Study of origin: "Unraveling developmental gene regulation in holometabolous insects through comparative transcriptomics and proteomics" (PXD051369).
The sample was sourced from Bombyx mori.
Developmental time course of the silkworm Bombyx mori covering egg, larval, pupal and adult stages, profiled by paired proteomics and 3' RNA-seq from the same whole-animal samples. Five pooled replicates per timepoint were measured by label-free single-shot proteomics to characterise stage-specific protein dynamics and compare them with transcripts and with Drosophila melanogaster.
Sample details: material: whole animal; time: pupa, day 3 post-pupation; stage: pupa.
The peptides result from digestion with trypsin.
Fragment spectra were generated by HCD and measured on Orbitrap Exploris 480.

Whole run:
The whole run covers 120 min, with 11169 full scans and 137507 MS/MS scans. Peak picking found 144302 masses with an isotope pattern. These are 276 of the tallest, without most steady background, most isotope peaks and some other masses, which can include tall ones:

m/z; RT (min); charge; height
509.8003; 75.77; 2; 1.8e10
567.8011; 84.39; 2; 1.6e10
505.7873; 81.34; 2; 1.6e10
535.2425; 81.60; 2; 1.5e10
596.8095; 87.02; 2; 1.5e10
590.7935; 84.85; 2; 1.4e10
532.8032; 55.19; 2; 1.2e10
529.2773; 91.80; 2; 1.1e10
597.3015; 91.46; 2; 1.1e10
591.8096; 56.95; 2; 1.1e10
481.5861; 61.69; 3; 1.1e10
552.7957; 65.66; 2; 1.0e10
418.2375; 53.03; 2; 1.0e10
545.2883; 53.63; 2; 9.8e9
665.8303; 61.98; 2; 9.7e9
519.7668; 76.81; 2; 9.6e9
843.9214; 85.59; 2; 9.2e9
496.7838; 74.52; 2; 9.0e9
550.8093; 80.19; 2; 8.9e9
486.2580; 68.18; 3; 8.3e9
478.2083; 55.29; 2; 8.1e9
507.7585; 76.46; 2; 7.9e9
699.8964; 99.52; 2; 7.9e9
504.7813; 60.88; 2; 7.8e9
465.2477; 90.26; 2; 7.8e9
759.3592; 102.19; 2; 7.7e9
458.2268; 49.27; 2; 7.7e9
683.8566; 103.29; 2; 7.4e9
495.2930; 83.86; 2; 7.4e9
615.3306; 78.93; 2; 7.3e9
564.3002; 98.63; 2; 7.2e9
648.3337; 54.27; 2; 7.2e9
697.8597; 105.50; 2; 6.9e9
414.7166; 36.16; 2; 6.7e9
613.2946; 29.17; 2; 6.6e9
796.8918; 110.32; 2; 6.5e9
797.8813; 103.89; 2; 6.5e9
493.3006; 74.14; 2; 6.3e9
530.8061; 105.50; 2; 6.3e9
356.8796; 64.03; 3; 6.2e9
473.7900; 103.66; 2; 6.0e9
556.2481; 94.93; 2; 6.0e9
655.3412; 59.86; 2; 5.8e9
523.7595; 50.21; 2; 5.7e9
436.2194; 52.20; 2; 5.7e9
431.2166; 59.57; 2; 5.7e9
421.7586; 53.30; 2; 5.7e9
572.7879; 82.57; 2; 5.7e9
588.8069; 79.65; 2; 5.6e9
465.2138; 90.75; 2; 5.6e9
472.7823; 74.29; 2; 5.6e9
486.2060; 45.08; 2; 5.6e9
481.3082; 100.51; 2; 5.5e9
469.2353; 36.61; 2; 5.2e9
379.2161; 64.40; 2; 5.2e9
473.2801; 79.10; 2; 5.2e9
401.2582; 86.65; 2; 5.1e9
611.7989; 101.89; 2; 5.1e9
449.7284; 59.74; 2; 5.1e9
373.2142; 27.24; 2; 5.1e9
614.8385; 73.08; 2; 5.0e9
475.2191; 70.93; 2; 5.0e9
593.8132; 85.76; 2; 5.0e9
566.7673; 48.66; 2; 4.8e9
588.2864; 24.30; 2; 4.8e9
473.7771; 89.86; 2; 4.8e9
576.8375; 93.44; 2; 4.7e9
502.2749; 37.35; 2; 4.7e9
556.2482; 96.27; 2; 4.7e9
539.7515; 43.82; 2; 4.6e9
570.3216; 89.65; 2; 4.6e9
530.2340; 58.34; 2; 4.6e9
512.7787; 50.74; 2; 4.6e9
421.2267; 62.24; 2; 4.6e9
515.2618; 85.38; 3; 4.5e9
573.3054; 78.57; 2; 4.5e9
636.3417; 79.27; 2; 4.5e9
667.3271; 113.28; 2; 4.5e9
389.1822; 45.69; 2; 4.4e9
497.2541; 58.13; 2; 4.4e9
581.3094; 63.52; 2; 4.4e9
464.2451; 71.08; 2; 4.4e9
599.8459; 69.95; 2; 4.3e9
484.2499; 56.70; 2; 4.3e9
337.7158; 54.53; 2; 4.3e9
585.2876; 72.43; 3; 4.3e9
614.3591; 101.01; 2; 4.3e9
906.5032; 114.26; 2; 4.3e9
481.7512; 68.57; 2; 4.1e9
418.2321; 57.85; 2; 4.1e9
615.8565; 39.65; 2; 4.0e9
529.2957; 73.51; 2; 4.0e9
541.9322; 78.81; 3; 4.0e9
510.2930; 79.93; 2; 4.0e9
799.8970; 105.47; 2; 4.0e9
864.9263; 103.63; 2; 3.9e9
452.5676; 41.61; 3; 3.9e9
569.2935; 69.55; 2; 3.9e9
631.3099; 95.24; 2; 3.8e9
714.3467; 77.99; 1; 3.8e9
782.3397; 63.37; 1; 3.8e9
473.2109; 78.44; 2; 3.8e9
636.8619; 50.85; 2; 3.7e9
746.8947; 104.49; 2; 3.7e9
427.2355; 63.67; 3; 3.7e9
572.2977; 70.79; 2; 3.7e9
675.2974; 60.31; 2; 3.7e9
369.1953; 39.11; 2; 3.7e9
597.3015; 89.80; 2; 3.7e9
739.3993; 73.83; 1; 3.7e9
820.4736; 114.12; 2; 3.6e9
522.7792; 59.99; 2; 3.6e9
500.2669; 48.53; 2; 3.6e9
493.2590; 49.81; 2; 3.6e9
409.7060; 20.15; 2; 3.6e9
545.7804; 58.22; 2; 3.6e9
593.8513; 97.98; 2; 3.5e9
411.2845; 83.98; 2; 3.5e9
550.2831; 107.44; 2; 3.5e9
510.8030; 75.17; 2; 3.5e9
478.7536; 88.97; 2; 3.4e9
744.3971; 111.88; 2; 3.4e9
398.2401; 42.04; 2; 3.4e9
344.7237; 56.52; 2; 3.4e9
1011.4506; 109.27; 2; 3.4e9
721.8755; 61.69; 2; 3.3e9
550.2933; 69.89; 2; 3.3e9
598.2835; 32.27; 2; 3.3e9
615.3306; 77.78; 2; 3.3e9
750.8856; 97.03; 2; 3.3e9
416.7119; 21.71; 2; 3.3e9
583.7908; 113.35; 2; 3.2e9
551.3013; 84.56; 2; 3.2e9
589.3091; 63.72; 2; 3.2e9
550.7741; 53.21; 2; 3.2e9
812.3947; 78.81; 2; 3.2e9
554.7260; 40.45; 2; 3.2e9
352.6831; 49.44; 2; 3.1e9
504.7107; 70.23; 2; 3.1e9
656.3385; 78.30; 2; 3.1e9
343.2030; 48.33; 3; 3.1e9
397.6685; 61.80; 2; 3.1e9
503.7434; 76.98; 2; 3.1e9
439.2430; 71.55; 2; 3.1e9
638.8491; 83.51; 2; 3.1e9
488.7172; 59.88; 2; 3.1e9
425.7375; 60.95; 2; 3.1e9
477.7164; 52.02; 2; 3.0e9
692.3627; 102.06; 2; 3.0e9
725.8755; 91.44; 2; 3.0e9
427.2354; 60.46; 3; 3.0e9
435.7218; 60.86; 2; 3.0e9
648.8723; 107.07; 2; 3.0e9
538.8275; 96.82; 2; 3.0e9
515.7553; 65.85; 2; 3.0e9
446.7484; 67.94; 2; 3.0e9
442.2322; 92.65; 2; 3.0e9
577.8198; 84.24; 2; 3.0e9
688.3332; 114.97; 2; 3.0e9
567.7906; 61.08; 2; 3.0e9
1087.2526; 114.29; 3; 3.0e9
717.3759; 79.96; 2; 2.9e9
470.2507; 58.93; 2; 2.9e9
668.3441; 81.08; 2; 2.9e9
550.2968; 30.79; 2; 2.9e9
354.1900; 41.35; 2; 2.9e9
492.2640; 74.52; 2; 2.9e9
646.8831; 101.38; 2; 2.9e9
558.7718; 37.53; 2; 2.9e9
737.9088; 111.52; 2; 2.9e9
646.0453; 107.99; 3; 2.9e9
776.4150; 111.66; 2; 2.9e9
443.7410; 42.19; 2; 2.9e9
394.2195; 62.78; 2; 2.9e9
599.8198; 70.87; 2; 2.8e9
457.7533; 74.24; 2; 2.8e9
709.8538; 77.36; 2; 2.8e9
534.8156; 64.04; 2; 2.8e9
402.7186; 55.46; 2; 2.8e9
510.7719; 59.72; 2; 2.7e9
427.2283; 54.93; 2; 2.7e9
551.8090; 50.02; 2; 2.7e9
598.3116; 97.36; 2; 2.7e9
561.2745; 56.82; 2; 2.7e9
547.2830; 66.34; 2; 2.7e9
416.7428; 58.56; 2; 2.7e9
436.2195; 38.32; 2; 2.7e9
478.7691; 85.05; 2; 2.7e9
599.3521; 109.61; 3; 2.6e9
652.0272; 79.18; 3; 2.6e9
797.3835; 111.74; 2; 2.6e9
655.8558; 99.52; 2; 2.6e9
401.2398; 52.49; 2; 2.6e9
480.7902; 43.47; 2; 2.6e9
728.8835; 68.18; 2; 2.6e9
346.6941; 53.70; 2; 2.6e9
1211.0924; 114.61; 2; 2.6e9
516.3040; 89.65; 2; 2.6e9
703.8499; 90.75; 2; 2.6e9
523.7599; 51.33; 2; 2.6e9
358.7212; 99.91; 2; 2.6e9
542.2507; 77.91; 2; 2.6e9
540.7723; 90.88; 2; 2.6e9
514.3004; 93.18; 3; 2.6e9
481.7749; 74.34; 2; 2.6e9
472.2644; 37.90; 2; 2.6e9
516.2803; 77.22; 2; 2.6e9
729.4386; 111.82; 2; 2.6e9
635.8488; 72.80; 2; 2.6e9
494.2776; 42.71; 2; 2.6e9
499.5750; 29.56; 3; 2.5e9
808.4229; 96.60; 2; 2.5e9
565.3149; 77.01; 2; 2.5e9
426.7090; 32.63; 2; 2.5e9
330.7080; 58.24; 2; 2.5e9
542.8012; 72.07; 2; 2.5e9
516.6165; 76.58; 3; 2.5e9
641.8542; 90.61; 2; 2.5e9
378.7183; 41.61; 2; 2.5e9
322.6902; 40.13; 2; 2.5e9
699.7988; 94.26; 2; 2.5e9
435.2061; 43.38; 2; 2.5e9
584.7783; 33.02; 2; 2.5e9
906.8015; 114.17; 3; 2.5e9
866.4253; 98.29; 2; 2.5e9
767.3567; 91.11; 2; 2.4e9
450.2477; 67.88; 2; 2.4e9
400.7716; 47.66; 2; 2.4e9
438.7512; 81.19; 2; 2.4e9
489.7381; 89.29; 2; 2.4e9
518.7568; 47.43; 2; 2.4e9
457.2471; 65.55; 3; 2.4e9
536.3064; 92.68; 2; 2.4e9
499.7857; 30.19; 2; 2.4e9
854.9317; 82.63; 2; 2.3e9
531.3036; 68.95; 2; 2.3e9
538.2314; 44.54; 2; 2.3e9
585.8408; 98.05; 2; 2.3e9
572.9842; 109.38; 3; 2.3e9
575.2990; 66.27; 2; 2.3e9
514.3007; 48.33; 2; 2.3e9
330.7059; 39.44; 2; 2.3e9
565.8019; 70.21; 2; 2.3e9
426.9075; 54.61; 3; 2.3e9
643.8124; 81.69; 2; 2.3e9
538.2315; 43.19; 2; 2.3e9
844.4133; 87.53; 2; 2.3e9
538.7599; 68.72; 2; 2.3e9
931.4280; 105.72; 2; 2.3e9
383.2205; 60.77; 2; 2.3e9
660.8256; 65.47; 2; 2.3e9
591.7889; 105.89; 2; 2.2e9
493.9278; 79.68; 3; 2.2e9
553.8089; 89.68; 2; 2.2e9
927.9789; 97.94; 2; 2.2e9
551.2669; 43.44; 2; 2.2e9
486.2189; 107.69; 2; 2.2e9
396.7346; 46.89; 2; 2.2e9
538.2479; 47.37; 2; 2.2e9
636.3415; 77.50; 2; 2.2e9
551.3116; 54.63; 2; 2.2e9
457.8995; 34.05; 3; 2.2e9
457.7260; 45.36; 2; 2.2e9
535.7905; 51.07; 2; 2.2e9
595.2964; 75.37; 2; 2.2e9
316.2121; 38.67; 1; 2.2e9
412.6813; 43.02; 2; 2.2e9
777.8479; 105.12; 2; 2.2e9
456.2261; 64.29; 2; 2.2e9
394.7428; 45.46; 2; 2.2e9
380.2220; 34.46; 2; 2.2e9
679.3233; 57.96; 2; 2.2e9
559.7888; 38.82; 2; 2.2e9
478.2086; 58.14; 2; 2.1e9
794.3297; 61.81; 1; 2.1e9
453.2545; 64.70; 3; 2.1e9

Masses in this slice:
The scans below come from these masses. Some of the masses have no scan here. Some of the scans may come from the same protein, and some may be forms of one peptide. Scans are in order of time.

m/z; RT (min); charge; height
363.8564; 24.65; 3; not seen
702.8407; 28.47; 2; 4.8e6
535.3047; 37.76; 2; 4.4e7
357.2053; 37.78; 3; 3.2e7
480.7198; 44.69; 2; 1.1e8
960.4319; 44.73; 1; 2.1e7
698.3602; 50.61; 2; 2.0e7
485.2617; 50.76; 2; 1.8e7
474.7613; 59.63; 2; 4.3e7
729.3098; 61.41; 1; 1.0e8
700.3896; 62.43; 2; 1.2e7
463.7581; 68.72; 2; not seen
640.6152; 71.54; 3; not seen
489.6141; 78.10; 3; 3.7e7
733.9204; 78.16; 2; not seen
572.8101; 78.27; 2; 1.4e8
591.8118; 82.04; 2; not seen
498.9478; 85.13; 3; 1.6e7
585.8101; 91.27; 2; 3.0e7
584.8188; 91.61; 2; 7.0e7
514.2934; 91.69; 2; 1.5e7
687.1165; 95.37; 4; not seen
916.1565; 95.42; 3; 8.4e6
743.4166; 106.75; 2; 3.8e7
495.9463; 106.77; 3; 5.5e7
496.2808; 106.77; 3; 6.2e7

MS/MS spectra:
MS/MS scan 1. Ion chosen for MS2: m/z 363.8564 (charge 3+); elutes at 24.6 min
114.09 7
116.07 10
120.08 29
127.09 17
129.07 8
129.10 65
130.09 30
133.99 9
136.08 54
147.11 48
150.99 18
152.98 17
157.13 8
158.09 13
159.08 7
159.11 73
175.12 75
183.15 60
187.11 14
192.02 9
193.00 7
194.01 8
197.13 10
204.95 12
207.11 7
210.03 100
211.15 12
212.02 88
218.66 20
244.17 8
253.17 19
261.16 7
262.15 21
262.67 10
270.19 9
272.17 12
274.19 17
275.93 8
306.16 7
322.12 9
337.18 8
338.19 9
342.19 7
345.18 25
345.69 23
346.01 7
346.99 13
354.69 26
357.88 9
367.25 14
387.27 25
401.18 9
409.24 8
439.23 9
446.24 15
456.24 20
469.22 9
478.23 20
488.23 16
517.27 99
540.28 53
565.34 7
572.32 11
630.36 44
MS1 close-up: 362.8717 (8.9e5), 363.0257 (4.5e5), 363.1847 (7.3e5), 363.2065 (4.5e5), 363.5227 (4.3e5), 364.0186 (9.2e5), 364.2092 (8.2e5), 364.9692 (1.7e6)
Peaks accounted for:
m/z 175.12: y1 +R
m/z 262.15: y2 +S
m/z 478.23: y4 +SE
m/z 488.23: y8^2
m/z 270.19: b2 +IR
m/z 367.25: b3 +P
m/z 158.09: y1-NH3
m/z 401.18: y7-H2O^2
m/z 456.24: y8-CH4SO^2
m/z 253.17: b2-NH3
m/z 127.09: b2-NH3^2
m/z 342.19: precursor-CH4SO^3
Suggested sequence: IRPPM[Oxidation]SESR with an M+1 precursor
Match confidence: fairly confident
Alternative assignments: none close
From: EF-hand domain-containing protein (732931, A0A8R2GDP3)

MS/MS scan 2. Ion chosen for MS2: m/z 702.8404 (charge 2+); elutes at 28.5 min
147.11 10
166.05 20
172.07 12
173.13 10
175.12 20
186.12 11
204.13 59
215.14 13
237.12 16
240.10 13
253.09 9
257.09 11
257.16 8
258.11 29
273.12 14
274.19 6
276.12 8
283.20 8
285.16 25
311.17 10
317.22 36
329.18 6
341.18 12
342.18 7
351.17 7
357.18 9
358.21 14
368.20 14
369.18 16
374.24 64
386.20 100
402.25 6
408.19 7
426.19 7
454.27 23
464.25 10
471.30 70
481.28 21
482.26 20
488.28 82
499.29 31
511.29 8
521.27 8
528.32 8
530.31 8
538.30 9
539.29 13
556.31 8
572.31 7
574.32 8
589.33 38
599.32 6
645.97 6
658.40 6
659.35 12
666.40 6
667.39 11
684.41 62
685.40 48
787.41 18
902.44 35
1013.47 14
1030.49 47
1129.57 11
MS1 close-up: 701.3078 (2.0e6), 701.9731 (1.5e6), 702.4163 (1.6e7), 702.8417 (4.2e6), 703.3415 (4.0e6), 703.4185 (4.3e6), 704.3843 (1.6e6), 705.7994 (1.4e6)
Peaks accounted for:
m/z 175.12: y1 +R
m/z 274.19: y2 +V
m/z 402.25: y3 +Q
m/z 530.31: y4 +Q
m/z 659.35: y5 +E
m/z 787.41: y6 +Q
m/z 902.44: y7 +D
m/z 1030.49: y8 +Q
m/z 1129.57: y9 +V
m/z 276.12: b3 +SST
m/z 257.16: y2-NH3
m/z 1013.47: y8-NH3
m/z 258.11: b3-H2O
m/z 357.18: b4-H2O
Suggested sequence: SSTVQDQEQQVR
Match confidence: confident
Alternative assignments: none close
From: ADP-ribosylation factor-like 6 interacting protein isoform 1 (732887, Q1HQA2)

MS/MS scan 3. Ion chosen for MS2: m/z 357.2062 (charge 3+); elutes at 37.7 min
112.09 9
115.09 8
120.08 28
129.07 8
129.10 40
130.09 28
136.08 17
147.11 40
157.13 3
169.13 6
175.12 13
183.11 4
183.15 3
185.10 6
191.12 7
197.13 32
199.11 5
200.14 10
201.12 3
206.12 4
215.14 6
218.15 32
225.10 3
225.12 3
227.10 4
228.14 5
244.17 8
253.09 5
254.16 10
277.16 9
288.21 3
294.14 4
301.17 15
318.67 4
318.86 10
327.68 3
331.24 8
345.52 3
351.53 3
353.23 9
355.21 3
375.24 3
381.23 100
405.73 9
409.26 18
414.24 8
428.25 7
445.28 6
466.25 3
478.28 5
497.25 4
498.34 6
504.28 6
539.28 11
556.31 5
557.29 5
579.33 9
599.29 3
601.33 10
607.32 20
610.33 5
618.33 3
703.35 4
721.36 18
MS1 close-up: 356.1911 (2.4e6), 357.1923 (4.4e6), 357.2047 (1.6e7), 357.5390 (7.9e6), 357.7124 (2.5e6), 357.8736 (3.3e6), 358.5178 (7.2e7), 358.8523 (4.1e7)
Peaks accounted for:
m/z 147.11: y1 +K
m/z 218.15: y2 +A
m/z 331.24: y3 +L
m/z 445.28: y4 +N
m/z 414.24: y7^2 +RPE
m/z 129.10: y1-H2O
m/z 130.09: y1-NH3
m/z 200.14: y2-H2O
m/z 201.12: y2-NH3
m/z 428.25: y4-NH3
m/z 556.31: y5-H2O
m/z 557.29: y5-NH3
m/z 327.68: y6-NH3^2
m/z 405.73: y7-NH3^2
m/z 225.12: b2-H2O
m/z 381.23: b3-H2O
m/z 191.12: b3-H2O^2
m/z 478.28: b4-H2O
m/z 607.32: b5-H2O
m/z 721.36: b6-H2O
m/z 215.14: a2
m/z 351.53: precursor-NH3^3
m/z 199.11: internal-PE-CO
m/z 227.10: internal-PE
m/z 228.14: internal-NL
m/z 254.16: internal-RP
m/z 497.25: internal-RPEN
m/z 112.09: immonium R-NH3
Suggested sequence: EIRPENLAK
Match confidence: confident
Alternative assignments: none close
From: Glutathione S-transferase 11 (100141444, B0LKP4)

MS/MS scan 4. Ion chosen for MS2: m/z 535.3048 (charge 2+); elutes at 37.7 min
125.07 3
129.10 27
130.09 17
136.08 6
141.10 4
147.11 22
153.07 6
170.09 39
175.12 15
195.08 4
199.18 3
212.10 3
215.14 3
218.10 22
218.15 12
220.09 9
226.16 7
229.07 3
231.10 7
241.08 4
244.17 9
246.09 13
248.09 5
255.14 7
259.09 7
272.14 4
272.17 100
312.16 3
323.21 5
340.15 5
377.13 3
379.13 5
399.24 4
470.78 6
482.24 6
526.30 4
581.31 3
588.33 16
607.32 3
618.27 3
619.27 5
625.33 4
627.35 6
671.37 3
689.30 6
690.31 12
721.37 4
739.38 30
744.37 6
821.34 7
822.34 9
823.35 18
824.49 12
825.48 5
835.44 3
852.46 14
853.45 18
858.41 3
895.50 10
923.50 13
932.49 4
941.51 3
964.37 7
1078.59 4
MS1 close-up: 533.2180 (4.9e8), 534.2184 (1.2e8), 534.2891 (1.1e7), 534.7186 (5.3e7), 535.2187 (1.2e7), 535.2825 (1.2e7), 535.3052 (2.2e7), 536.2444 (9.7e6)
Peaks accounted for:
m/z 147.11: y1 +K
m/z 218.15: y2 +A
m/z 671.37: y6
m/z 470.78: y8^2 +IR
m/z 399.24: b3 +EIR
m/z 625.33: b5 +PE
m/z 739.38: b6 +N
m/z 852.46: b7 +L
m/z 923.50: b8 +A
m/z 129.10: y1-H2O
m/z 130.09: y1-NH3
m/z 607.32: b5-H2O
m/z 721.37: b6-H2O
m/z 835.44: b7-NH3
m/z 215.14: a2
m/z 895.50: a8
m/z 526.30: precursor-H2O^2
Suggested sequence: EIRPENLAK
Match confidence: confident
Alternative assignments: none close
From: Glutathione S-transferase 11 (100141444, B0LKP4)

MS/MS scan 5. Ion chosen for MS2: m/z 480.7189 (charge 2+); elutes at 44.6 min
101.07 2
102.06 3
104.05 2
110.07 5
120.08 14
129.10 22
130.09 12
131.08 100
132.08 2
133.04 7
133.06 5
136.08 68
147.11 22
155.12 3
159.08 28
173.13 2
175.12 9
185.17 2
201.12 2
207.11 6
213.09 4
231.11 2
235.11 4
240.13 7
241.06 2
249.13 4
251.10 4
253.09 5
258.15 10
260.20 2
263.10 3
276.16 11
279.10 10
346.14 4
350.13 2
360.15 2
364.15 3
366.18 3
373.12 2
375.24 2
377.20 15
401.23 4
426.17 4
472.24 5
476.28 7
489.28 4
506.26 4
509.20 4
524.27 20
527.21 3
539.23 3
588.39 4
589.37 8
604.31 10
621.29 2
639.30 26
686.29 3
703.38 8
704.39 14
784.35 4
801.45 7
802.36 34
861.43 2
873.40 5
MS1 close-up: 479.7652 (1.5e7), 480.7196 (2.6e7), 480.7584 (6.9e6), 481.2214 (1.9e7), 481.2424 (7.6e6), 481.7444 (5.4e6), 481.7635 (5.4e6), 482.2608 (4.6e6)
Peaks accounted for:
m/z 147.11: y1 +K
m/z 276.16: y2 +E
m/z 377.20: y3 +T
m/z 524.27: y4 +F
m/z 639.30: y5 +D
m/z 802.36: y6 +Y
m/z 873.40: y7 +A
m/z 159.08: b2 +SA
m/z 129.10: y1-H2O
m/z 130.09: y1-NH3
m/z 258.15: y2-H2O
m/z 506.26: y4-H2O
m/z 621.29: y5-H2O
m/z 784.35: y6-H2O
m/z 131.08: a2
m/z 207.11: internal-AY-CO
m/z 231.11: internal-FT-H2O
m/z 235.11: internal-AY
m/z 249.13: internal-FT
m/z 251.10: internal-YD-CO
m/z 263.10: internal-DF
m/z 279.10: internal-YD
m/z 346.14: internal-DFT-H2O
m/z 350.13: internal-AYD
m/z 364.15: internal-DFT
m/z 426.17: internal-YDF
m/z 527.21: internal-YDFT
m/z 102.06: immonium E
m/z 120.08: immonium F
m/z 136.08: immonium Y
Suggested sequence: SAYDFTEK
Match confidence: confident
Alternative assignments: none close
From: Glutathione S-transferase 11 (100141444, B0LKP4)

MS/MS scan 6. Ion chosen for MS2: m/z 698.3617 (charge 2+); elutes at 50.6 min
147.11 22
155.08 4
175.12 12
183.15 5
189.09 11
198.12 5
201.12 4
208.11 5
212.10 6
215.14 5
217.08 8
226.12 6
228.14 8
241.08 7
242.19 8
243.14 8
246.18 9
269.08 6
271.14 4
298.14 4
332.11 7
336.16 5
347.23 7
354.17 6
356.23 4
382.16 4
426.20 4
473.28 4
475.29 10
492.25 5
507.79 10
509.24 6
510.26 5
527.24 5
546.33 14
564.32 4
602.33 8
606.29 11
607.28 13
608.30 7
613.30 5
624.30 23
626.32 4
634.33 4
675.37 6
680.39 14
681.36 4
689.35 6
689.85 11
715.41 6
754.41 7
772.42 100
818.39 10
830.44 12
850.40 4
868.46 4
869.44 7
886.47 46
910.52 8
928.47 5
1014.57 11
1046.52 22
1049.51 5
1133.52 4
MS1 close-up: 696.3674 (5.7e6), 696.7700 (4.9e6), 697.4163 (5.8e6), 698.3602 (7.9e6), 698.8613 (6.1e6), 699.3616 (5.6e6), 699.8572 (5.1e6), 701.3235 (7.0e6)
Peaks accounted for: -
Suggested sequence: unknown

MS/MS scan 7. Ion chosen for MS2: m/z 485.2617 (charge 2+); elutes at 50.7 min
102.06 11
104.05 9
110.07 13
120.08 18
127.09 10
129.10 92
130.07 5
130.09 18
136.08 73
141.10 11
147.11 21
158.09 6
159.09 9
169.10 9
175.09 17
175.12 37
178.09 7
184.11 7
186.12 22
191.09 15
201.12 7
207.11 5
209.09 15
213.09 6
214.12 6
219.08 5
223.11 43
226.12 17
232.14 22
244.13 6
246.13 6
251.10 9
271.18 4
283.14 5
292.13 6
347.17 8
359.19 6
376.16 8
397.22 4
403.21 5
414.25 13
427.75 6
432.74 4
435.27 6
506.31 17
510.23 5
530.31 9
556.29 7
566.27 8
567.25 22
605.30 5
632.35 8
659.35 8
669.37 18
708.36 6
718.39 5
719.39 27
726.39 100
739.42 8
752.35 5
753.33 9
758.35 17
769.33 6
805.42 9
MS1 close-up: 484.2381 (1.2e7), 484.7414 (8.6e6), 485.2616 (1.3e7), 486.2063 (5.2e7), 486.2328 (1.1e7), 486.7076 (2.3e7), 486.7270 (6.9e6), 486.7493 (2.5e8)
Peaks accounted for:
m/z 175.12: y1 +R
m/z 435.27: y3 +FI
m/z 506.31: y4 +A
m/z 669.37: y5 +Y
m/z 726.39: y6 +G
m/z 427.75: y7^2 +K
m/z 244.13: b2 +DK
m/z 158.09: y1-NH3
m/z 271.18: y2-NH3
m/z 226.12: b2-H2O
m/z 283.14: b3-H2O
m/z 292.13: internal-GYA
m/z 120.08: immonium F
m/z 136.08: immonium Y
Suggested sequence: DKGYAFIR
Match confidence: confident
Alternative assignments: none close
From: Nucleolysin TIAR protein (692439, Q0N2S1)

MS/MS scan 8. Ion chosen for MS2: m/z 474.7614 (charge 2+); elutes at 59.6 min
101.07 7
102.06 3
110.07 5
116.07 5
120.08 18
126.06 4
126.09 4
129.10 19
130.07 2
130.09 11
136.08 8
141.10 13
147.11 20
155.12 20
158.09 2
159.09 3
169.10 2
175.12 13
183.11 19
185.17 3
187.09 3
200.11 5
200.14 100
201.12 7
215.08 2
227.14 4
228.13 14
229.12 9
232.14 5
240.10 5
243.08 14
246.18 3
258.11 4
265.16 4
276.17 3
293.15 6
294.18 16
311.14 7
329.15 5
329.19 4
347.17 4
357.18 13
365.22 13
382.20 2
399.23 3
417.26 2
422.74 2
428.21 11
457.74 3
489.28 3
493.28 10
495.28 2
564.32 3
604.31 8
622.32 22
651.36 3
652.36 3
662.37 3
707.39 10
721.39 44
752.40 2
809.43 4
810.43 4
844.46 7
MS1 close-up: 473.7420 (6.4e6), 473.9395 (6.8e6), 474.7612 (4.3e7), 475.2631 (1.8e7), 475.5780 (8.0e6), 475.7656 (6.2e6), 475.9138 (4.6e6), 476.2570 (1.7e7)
Peaks accounted for:
m/z 147.11: y1 +K
m/z 294.18: y2 +F
m/z 365.22: y3 +A
m/z 493.28: y4 +Q
m/z 622.32: y5 +E
m/z 721.39: y6 +V
m/z 228.13: b2 +NI
m/z 129.10: y1-H2O
m/z 130.09: y1-NH3
m/z 276.17: y2-H2O
m/z 604.31: y5-H2O
m/z 200.14: a2
m/z 201.12: internal-VE-CO
m/z 229.12: internal-VE
m/z 240.10: internal-EQ-H2O
m/z 258.11: internal-EQ
m/z 311.14: internal-EQA-H2O
m/z 329.15: internal-EQA
m/z 347.17: internal-QAF
m/z 428.21: internal-VEQA
m/z 101.07: immonium Q
m/z 102.06: immonium E
m/z 120.08: immonium F
Suggested sequence: NIVEQAFK
Match confidence: confident
Alternative assignments: none close
From: EF-hand domain-containing protein (732931, A0A8R2GDP3)

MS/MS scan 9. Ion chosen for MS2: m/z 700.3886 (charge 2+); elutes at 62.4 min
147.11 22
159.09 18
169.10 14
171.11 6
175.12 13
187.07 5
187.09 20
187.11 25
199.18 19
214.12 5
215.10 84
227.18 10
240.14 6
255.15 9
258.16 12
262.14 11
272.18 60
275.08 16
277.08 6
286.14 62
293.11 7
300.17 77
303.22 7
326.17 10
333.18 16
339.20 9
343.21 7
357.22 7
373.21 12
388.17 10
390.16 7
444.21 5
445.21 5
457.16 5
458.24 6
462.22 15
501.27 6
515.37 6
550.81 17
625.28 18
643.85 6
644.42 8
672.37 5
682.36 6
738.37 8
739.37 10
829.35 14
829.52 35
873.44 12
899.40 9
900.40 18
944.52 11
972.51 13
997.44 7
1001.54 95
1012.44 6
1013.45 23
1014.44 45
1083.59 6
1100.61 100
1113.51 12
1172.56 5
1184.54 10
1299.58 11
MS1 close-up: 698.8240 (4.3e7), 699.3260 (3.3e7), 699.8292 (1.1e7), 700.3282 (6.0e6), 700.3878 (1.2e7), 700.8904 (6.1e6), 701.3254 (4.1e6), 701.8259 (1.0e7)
Peaks accounted for: -
Suggested sequence: no confident match
Several fragments fit a peptide of similar m/z: VDAVNC[Carbamidomethyl]LYEADK (2+, m/z 698.82): y1 147.11, b2 215.10, y2 262.14, b3 286.14, y3 333.18, y4 462.22, y5 625.28, y6 738.37, y8 1012.44

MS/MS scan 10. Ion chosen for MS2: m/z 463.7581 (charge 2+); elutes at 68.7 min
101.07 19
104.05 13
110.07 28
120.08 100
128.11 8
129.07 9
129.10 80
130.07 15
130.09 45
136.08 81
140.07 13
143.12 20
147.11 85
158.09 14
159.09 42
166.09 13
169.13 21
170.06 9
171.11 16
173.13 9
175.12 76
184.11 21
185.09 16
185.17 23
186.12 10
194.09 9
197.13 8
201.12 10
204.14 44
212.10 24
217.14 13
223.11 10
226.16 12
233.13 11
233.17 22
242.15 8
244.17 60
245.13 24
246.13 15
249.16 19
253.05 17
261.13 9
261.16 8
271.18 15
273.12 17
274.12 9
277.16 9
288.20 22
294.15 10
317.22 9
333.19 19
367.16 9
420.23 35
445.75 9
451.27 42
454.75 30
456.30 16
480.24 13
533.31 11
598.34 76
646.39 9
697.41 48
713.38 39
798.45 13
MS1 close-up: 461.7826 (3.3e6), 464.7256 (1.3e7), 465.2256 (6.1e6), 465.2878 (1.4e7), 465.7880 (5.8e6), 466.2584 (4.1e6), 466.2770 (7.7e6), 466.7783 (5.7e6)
Peaks accounted for:
m/z 175.12: y1 +R
m/z 288.20: y2 +L
m/z 451.27: y3 +Y
m/z 598.34: y4 +F
m/z 697.41: y5 +V
m/z 798.45: y6 +T
m/z 158.09: y1-NH3
m/z 271.18: y2-NH3
m/z 212.10: b2-H2O
m/z 101.07: a1
m/z 454.75: precursor-H2O^2
m/z 120.08: immonium F
m/z 136.08: immonium Y
Suggested sequence: QTVFYLR
Match confidence: confident
Alternative assignments: none close
From: type I protein arginine methyltransferase (A0A8R1WJW7)

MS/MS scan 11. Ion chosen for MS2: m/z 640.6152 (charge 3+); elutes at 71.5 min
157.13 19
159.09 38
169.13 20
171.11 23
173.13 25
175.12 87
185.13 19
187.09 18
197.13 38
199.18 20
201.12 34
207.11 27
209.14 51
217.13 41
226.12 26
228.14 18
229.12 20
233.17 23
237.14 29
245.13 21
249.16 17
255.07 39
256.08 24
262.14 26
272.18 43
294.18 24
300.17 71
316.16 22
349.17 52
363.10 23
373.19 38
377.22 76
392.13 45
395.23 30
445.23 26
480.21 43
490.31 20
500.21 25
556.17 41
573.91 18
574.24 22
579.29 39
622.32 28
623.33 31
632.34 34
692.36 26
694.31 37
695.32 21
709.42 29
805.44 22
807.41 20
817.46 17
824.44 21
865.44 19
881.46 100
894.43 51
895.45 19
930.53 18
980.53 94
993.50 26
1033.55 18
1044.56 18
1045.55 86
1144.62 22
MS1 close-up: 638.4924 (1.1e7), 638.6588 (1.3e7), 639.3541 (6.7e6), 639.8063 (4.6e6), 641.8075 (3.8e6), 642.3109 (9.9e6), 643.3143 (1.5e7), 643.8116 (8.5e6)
Peaks accounted for: -
Suggested sequence: not identified

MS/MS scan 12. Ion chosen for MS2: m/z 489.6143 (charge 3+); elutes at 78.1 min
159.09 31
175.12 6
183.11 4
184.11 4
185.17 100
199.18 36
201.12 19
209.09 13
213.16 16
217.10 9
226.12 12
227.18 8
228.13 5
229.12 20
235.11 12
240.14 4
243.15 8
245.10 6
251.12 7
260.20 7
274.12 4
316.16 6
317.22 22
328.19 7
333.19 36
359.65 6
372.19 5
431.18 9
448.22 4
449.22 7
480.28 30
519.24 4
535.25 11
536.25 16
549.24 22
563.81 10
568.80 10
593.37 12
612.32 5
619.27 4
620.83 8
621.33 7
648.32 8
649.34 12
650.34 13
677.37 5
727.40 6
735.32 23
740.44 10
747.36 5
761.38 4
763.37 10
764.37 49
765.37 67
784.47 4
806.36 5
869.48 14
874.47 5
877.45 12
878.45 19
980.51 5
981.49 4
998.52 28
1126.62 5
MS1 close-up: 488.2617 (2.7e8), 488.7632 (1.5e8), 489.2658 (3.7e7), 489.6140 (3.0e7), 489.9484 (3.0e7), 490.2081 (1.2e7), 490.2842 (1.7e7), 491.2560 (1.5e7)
Peaks accounted for:
m/z 260.20: y2 +IK
m/z 317.22: y3 +G
m/z 480.28: y4 +Y
m/z 593.37: y5 +L
m/z 740.44: y6 +F
m/z 869.48: y7 +E
m/z 998.52: y8 +E
m/z 1126.62: y9 +K
m/z 563.81: y9^2
m/z 620.83: y10^2 +N
m/z 677.37: y11^2 +L
m/z 227.18: b2 +LL
m/z 727.40: b6
m/z 874.47: b7 +F
m/z 980.51: y8-H2O
m/z 981.49: y8-NH3
m/z 612.32: y10-NH3^2
m/z 199.18: a2
m/z 372.19: internal-NKE
m/z 519.24: internal-EEFL
Suggested sequence: LLNKEEFLYGIK
Match confidence: confident
Alternative assignments: none close
From: EF-hand domain-containing protein (732931, A0A8R2GDP3)

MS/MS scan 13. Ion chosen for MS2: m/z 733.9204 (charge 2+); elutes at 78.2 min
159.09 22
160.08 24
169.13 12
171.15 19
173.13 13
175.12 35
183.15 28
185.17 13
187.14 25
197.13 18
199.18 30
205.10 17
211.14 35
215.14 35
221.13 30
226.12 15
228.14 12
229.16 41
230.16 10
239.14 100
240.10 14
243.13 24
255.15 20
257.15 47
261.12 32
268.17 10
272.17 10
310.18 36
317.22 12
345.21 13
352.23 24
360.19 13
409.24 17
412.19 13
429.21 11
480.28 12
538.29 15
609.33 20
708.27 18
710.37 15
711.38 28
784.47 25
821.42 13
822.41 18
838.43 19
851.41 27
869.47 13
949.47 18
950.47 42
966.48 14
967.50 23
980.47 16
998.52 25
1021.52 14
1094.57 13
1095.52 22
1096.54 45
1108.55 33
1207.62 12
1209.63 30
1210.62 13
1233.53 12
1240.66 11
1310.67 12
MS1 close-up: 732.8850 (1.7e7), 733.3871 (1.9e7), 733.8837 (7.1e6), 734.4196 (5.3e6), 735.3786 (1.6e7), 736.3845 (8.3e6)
Same neutral mass as scan 12, at another charge and at about the same time. The peaks in common include scan 12's y3, y4, y7 and y8.
Peaks accounted for:
m/z 317.22: y3 +GIK
m/z 480.28: y4 +Y
m/z 869.47: y7 +EFL
m/z 998.52: y8 +E
m/z 1240.66: y10 +NK
m/z 710.37: b6-NH3
m/z 199.18: a2
Suggested sequence: LLNKEEFLYGIK
Match confidence: fairly confident
Alternative assignments: none close
From: EF-hand domain-containing protein (732931, A0A8R2GDP3)

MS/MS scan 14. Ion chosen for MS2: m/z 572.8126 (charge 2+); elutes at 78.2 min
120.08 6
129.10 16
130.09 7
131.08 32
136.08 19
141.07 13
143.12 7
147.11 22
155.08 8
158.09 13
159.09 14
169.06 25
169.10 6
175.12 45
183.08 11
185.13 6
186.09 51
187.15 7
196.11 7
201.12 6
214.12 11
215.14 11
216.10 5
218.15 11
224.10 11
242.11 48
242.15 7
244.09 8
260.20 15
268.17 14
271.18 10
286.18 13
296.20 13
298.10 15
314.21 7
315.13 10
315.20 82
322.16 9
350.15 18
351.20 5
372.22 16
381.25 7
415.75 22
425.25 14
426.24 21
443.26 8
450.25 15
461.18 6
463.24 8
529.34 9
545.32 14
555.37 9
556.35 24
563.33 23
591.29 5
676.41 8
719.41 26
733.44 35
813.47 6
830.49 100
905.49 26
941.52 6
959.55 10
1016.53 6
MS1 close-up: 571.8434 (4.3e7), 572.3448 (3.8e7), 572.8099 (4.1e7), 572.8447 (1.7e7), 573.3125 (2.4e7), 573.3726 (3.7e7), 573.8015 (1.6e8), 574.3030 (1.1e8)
Peaks accounted for:
m/z 175.12: y1 +R
m/z 450.25: y3 +QF
m/z 563.33: y4 +L
m/z 676.41: y5 +L
m/z 733.44: y6 +G
m/z 830.49: y7 +P
m/z 415.75: y7^2
m/z 186.09: b2 +AN
m/z 315.13: b3 +E
m/z 545.32: y4-H2O
m/z 813.47: y7-NH3
m/z 941.52: y8-H2O
m/z 169.06: b2-NH3
m/z 298.10: b3-NH3
m/z 158.09: a2
m/z 268.17: internal-PGL
m/z 381.25: internal-PGLL
m/z 120.08: immonium F
Suggested sequence: ANEPGLLQFR
Match confidence: confident
Alternative assignments: none close
From: Glutathione S-transferase 11 (100141444, B0LKP4)

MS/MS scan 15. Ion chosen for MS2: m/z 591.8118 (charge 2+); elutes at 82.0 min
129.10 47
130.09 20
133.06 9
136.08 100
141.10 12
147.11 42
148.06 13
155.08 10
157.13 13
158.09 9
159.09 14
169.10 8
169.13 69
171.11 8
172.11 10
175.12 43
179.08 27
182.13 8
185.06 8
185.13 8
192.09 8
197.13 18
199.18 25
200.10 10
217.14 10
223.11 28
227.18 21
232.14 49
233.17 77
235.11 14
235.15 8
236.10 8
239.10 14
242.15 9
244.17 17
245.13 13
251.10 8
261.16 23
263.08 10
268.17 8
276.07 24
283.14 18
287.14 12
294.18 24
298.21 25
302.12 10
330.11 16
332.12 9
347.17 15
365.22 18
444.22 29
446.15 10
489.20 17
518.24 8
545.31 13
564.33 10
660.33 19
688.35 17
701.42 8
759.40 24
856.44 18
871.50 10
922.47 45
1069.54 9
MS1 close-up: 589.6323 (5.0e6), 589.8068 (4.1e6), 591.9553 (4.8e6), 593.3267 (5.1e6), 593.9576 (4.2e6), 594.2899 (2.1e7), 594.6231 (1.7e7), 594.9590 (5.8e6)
Peaks accounted for:
m/z 175.12: y1 +R
m/z 545.31: y4 +QEL
m/z 660.33: y5 +D
m/z 759.40: y6 +V
m/z 922.47: y7 +Y
m/z 1069.54: y8 +F
m/z 261.16: b2 +LF
m/z 158.09: y1-NH3
m/z 233.17: a2
m/z 136.08: immonium Y
Suggested sequence: LFYVDQELR
Match confidence: confident
Alternative assignments: none close
From: Ubiquitin-like domain-containing protein (A0A8R2AP81)

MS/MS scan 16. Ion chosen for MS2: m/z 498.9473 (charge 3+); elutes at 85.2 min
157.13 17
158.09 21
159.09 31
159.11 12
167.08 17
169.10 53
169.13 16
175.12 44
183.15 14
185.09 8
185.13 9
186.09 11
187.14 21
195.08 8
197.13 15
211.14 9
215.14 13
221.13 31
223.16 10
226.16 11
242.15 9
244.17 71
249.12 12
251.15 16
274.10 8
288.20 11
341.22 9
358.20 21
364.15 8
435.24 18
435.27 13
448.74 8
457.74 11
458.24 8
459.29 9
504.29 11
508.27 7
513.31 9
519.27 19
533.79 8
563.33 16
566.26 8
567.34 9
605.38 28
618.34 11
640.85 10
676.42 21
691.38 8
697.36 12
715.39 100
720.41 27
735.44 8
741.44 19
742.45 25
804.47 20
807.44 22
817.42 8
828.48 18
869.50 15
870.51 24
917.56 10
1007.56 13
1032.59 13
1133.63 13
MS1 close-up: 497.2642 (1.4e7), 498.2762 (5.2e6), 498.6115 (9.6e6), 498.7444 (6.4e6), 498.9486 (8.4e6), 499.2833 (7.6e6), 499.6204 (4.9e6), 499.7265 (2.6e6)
Peaks accounted for:
m/z 175.12: y1 +R
m/z 435.24: y3 +PY
m/z 563.33: y4 +K
m/z 676.42: y5 +L
m/z 804.47: y6 +Q
m/z 917.56: y7 +L
m/z 459.29: y7^2
m/z 1032.59: y8 +D
m/z 1133.63: y9 +T
m/z 640.85: y10^2 +F
m/z 215.14: b2 +IT
m/z 158.09: y1-NH3
m/z 197.13: b2-H2O
m/z 187.14: a2
m/z 364.15: internal-FTD
Suggested sequence: ITFTDLQLKPYR
Match confidence: confident
Alternative assignments: none close
From: RING-type domain-containing protein (A0A8R2M360)

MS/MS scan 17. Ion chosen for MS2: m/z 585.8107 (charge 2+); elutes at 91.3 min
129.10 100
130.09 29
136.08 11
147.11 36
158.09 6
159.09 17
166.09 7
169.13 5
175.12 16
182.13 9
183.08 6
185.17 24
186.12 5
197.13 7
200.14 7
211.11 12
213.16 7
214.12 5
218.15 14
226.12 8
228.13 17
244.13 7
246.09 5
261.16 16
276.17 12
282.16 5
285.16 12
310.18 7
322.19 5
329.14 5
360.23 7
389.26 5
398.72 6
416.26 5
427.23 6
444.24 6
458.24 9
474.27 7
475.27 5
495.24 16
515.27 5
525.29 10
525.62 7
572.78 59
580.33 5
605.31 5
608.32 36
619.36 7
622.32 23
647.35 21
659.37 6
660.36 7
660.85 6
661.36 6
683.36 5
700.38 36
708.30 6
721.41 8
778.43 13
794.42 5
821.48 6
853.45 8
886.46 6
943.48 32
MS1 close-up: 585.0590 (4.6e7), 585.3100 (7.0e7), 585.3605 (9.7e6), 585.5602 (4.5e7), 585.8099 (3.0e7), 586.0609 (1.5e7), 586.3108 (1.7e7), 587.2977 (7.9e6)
Peaks accounted for:
m/z 175.12: y1 +R
m/z 700.38: y5
m/z 886.46: y6 +W
m/z 943.48: y7 +G
m/z 228.13: b2 +VQ
m/z 285.16: b3 +G
m/z 158.09: y1-NH3
m/z 683.36: y5-NH3
m/z 211.11: b2-NH3
m/z 200.14: a2
m/z 159.09: immonium W
Suggested sequence: VQGWPLWER
Match confidence: fairly confident
Alternative assignments: none close
From: Ubiquitin-like domain-containing protein (A0A8R2AP81)

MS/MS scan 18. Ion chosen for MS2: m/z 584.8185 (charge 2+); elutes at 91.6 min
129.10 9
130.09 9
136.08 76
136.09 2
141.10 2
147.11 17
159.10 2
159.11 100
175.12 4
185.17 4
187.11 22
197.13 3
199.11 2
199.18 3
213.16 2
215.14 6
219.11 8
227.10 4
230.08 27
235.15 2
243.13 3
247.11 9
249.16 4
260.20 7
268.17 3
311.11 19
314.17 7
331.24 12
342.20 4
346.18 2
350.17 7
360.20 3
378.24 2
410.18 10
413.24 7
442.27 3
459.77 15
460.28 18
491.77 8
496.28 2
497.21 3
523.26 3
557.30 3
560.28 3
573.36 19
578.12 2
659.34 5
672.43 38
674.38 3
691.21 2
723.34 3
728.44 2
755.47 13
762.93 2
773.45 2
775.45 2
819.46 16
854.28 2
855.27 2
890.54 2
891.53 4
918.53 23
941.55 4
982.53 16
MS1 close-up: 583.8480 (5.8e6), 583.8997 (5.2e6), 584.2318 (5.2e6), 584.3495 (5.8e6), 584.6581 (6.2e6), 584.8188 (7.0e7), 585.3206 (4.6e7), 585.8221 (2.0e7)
Peaks accounted for:
m/z 147.11: y1 +K
m/z 260.20: y2 +L
m/z 331.24: y3 +A
m/z 460.28: y4 +E
m/z 573.36: y5 +I
m/z 672.43: y6 +V
m/z 819.46: y7 +M[Oxidation]
m/z 982.53: y8 +Y
m/z 491.77: y8^2
m/z 187.11: b2 +SV
m/z 350.17: b3 +Y
m/z 497.21: b4 +M[Oxidation]
m/z 129.10: y1-H2O
m/z 130.09: y1-NH3
m/z 442.27: y4-H2O
m/z 755.47: y7-CH4SO
m/z 918.53: y8-CH4SO
m/z 459.77: y8-CH4SO^2
m/z 159.11: a2
m/z 185.17: internal-VI-CO
m/z 213.16: internal-VI
m/z 215.14: internal-IE-CO
m/z 243.13: internal-IE
m/z 311.11: internal-YM[Oxidation]
m/z 314.17: internal-IEA
m/z 342.20: internal-VIE
m/z 360.20: internal-M[Oxidation]VI
m/z 410.18: internal-VYM[Oxidation]
m/z 413.24: internal-VIEA
m/z 523.26: internal-YM[Oxidation]VI
m/z 136.08: immonium Y
Suggested sequence: SVYM[Oxidation]VIEALK
Match confidence: confident
Alternative assignments: none close
From: Glutathione S-transferase 11 (100141444, B0LKP4)

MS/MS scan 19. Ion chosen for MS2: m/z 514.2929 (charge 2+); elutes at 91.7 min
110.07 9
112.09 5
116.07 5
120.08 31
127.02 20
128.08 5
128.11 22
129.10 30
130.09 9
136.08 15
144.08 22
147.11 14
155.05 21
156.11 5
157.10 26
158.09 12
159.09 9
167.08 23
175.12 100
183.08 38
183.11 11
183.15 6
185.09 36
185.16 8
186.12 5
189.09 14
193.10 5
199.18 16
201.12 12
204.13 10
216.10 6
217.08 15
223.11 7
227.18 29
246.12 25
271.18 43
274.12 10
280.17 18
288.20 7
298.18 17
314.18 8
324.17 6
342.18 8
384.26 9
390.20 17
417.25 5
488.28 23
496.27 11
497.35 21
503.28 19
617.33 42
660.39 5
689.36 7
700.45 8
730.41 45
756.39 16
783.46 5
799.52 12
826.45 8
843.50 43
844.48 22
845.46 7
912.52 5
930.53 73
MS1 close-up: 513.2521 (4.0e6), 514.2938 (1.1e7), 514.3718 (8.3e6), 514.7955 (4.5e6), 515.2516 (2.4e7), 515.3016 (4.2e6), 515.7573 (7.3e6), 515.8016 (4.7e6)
Peaks accounted for:
m/z 175.12: y1 +R
m/z 417.25: y3 +LE
m/z 488.28: y4 +A
m/z 617.33: y5 +E
m/z 730.41: y6 +L
m/z 843.50: y7 +L
m/z 930.53: y8 +S
m/z 185.09: b2 +PS
m/z 298.18: b3 +L
m/z 158.09: y1-NH3
m/z 912.52: y8-H2O
m/z 167.08: b2-H2O
m/z 280.17: b3-H2O
m/z 157.10: a2
m/z 183.11: internal-SL-H2O
m/z 199.18: internal-LL-CO
m/z 201.12: internal-SL
m/z 227.18: internal-LL
m/z 112.09: immonium R-NH3
Suggested sequence: PSLLEALER
Match confidence: confident
Alternative assignments: none close
From: Ubiquitin-like domain-containing protein (A0A8R2AP81)

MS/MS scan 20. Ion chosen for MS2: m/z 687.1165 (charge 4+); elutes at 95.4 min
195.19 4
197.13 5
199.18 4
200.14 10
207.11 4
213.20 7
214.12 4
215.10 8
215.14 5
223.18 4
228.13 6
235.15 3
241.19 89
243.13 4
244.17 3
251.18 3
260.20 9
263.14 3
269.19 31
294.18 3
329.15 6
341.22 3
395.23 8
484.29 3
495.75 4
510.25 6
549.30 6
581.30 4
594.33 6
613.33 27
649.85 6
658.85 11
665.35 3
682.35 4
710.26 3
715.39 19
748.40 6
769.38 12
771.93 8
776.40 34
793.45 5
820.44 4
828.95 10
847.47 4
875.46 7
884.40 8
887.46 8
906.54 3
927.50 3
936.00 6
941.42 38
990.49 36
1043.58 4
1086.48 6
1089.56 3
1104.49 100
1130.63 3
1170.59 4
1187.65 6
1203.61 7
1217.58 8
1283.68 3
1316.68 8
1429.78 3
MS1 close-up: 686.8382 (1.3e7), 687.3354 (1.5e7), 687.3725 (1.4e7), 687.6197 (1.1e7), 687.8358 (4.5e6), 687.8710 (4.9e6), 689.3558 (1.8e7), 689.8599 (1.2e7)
Peaks accounted for:
m/z 260.20: y2 +LK
m/z 665.35: y5 +EEF
m/z 793.45: y6 +K
m/z 906.54: y7 +L
m/z 1043.58: y8 +H
m/z 1130.63: y9 +S
m/z 1187.65: y10 +G
m/z 594.33: y10^2
m/z 771.93: y13^2 +LLE
m/z 828.95: y14^2 +N
m/z 936.00: y16^2 +DV
m/z 484.29: b4
m/z 613.33: b5 +E
m/z 776.40: b6 +Y
m/z 875.46: b7 +V
m/z 990.49: b8 +D
m/z 495.75: b8^2
m/z 1089.56: b9 +V
m/z 1203.61: b10 +N
m/z 1316.68: b11 +L
m/z 658.85: b11^2
m/z 1429.78: b12 +L
m/z 715.39: b12^2
m/z 820.44: y14-NH3^2
m/z 649.85: b11-H2O^2
m/z 748.40: a6
m/z 847.47: a7
m/z 329.15: internal-DVN
m/z 341.22: internal-NLL
Suggested sequence: IRDVEYVDVNLLEGSHLKEEFLK
Match confidence: confident
Alternative assignments: none close
From: Glutathione S-transferase 11 (100141444, B0LKP4)

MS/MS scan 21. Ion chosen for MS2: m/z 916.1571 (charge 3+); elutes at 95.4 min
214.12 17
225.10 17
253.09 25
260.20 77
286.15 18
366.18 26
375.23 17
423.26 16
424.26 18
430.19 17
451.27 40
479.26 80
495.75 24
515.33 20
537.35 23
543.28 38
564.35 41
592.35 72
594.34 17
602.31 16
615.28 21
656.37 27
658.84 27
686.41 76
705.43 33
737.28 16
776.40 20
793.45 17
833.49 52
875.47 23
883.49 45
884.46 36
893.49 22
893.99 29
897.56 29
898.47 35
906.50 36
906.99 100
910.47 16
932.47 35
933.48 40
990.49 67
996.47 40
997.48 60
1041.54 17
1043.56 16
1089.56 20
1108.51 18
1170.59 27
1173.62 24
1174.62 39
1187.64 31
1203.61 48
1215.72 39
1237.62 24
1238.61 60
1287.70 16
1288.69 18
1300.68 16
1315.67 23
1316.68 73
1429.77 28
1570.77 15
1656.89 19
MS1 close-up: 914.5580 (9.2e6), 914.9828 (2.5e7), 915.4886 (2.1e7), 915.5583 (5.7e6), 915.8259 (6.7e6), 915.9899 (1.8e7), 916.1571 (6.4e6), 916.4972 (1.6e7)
Peaks accounted for:
m/z 260.20: y2 +LK
m/z 793.45: y6
m/z 1187.64: y10
m/z 1656.89: y14
m/z 776.40: b6
m/z 875.47: b7 +V
m/z 990.49: b8 +D
m/z 495.75: b8^2
m/z 1089.56: b9 +V
m/z 1203.61: b10 +N
m/z 602.31: b10^2
m/z 1316.68: b11 +L
m/z 658.84: b11^2
m/z 1429.77: b12 +L
m/z 1288.69: a11
Suggested sequence: IRDVEYVDVNLLEGSHLKEEFLK with an M+1 precursor
Match confidence: confident
Alternative assignments: none close
From: Glutathione S-transferase 11 (100141444, B0LKP4)

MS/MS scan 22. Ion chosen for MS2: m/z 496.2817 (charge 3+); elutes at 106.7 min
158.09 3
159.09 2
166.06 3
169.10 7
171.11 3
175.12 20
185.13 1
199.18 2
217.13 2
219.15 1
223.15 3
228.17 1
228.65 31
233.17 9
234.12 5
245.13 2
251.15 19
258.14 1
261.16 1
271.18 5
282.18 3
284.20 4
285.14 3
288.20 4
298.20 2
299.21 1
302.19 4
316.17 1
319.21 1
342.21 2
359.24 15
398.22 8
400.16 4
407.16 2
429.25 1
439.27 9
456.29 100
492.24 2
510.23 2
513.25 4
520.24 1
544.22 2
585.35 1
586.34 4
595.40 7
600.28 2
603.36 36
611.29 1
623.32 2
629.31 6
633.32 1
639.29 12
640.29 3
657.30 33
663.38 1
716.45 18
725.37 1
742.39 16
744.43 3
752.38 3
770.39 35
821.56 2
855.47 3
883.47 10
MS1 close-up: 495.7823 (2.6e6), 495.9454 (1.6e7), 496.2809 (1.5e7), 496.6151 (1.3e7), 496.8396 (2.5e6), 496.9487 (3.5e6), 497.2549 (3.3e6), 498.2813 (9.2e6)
Peaks accounted for:
m/z 175.12: y1 +R
m/z 288.20: y2 +L
m/z 359.24: y3 +A
m/z 456.29: y4 +P
m/z 228.65: y4^2
m/z 603.36: y5 +F
m/z 302.19: y5^2
m/z 716.45: y6 +L
m/z 251.15: b2 +LH
m/z 398.22: b3 +F
m/z 513.25: b4 +D
m/z 600.28: b5 +S
m/z 657.30: b6 +G
m/z 770.39: b7 +I
m/z 883.47: b8 +L
m/z 158.09: y1-NH3
m/z 271.18: y2-NH3
m/z 342.21: y3-NH3
m/z 439.27: y4-NH3
m/z 586.34: y5-NH3
m/z 639.29: b6-H2O
m/z 752.38: b7-H2O
m/z 223.15: a2
m/z 629.31: a6
m/z 742.39: a7
m/z 855.47: a8
m/z 169.10: internal-PA
m/z 171.11: internal-GI
m/z 185.13: internal-AL
m/z 217.13: internal-FP-CO
m/z 233.17: internal-LF-CO
m/z 245.13: internal-FP
m/z 258.14: internal-SGI
m/z 261.16: internal-LF
m/z 282.18: internal-PAL
m/z 284.20: internal-GIL
m/z 285.14: internal-HF
m/z 316.17: internal-FPA
m/z 400.16: internal-HFD
m/z 407.16: internal-FDSG
m/z 429.25: internal-LFPA
Suggested sequence: LHFDSGILFPALR with an M+1 precursor
Match confidence: confident
Alternative assignments: none close
From: Glutathione S-transferase 11 (100141444, B0LKP4)

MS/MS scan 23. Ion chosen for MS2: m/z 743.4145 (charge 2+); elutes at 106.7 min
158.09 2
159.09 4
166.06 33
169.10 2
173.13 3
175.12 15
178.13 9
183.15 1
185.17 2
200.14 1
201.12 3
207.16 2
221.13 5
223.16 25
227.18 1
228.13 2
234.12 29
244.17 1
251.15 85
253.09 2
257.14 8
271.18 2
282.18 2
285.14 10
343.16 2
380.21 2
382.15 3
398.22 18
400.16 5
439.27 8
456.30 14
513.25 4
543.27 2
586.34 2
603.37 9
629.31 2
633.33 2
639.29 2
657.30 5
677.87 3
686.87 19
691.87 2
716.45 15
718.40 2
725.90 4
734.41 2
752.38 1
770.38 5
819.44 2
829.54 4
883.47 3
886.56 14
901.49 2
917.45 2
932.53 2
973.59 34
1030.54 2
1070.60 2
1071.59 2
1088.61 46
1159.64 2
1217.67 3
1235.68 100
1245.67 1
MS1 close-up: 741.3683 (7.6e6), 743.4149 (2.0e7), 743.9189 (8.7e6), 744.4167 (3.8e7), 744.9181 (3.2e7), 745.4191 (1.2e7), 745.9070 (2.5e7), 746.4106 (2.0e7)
Peaks accounted for:
m/z 175.12: y1 +R
m/z 456.30: y4 +PAL
m/z 603.37: y5 +F
m/z 716.45: y6 +L
m/z 829.54: y7 +I
m/z 886.56: y8 +G
m/z 973.59: y9 +S
m/z 1088.61: y10 +D
m/z 1235.68: y11 +F
m/z 686.87: y12^2 +H
m/z 251.15: b2 +LH
m/z 398.22: b3 +F
m/z 513.25: b4 +D
m/z 657.30: b6 +SG
m/z 770.38: b7 +I
m/z 883.47: b8 +L
m/z 1030.54: b9 +F
m/z 158.09: y1-NH3
m/z 271.18: y2-NH3
m/z 439.27: y4-NH3
m/z 586.34: y5-NH3
m/z 1070.60: y10-H2O
m/z 1071.59: y10-NH3
m/z 1217.67: y11-H2O
m/z 677.87: y12-H2O^2
m/z 380.21: b3-H2O
m/z 639.29: b6-H2O
m/z 223.16: a2
m/z 629.31: a6
m/z 734.41: precursor-H2O^2
m/z 169.10: internal-PA
m/z 227.18: internal-IL
m/z 257.14: internal-HF-CO
m/z 282.18: internal-PAL
m/z 285.14: internal-HF
m/z 400.16: internal-HFD
Suggested sequence: LHFDSGILFPALR
Match confidence: confident
Alternative assignments: none close
From: Glutathione S-transferase 11 (100141444, B0LKP4)

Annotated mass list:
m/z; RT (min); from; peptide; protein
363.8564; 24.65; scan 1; IRPPM[Oxidation]SESR with an M+1 precursor; EF-hand domain-containing protein (A0A8R2GDP3)
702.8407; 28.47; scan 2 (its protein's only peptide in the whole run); SSTVQDQEQQVR; ADP-ribosylation factor-like 6 interacting protein isoform 1 (Q1HQA2) (rests on one peptide)
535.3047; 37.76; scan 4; EIRPENLAK; Glutathione S-transferase 11 (B0LKP4)
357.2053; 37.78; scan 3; EIRPENLAK; Glutathione S-transferase 11 (B0LKP4)
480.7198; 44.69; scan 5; SAYDFTEK; Glutathione S-transferase 11 (B0LKP4)
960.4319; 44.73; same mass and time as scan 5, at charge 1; SAYDFTEK; Glutathione S-transferase 11 (B0LKP4)
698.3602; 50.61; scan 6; not assigned; -
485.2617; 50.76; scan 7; DKGYAFIR; Nucleolysin TIAR protein (Q0N2S1)
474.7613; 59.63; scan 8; NIVEQAFK; EF-hand domain-containing protein (A0A8R2GDP3)
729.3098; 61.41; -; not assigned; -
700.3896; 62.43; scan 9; not assigned; -
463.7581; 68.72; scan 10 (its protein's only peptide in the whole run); QTVFYLR; type I protein arginine methyltransferase (A0A8R1WJW7) (rests on one peptide)
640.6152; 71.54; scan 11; not assigned; -
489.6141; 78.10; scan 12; LLNKEEFLYGIK; EF-hand domain-containing protein (A0A8R2GDP3)
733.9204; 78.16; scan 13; LLNKEEFLYGIK; EF-hand domain-containing protein (A0A8R2GDP3)
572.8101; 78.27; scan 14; ANEPGLLQFR; Glutathione S-transferase 11 (B0LKP4)
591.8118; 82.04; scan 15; LFYVDQELR; Ubiquitin-like domain-containing protein (A0A8R2AP81)
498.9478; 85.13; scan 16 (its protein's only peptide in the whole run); ITFTDLQLKPYR; RING-type domain-containing protein (A0A8R2M360) (rests on one peptide)
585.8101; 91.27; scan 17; VQGWPLWER; Ubiquitin-like domain-containing protein (A0A8R2AP81)
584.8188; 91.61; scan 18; SVYM[Oxidation]VIEALK; Glutathione S-transferase 11 (B0LKP4)
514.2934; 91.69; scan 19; PSLLEALER; Ubiquitin-like domain-containing protein (A0A8R2AP81)
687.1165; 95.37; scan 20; IRDVEYVDVNLLEGSHLKEEFLK; Glutathione S-transferase 11 (B0LKP4)
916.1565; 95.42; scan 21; IRDVEYVDVNLLEGSHLKEEFLK with an M+1 precursor; Glutathione S-transferase 11 (B0LKP4)
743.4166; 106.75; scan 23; LHFDSGILFPALR; Glutathione S-transferase 11 (B0LKP4)
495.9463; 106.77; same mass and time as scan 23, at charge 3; LHFDSGILFPALR; Glutathione S-transferase 11 (B0LKP4)
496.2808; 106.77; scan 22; LHFDSGILFPALR with an M+1 precursor; Glutathione S-transferase 11 (B0LKP4)

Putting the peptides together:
- Scans 1, 8, 12 and 13: 3 peptides of EF-hand domain-containing protein (732931, A0A8R2GDP3). These scans cover residues 109-120, 155-163 and 165-172 of its 259 residues.
- Scans 3, 4, 5, 14, 18, 20, 21, 22 and 23: 6 peptides of Glutathione S-transferase 11 (100141444, B0LKP4). These scans cover residues 16-48, 100-112, 138-146, 149-156 and 212-221 of its 229 residues.
- Scans 15, 17 and 19: 3 peptides of Ubiquitin-like domain-containing protein (A0A8R2AP81). These scans cover residues 2-10, 283-291 and 412-420 of its 462 residues.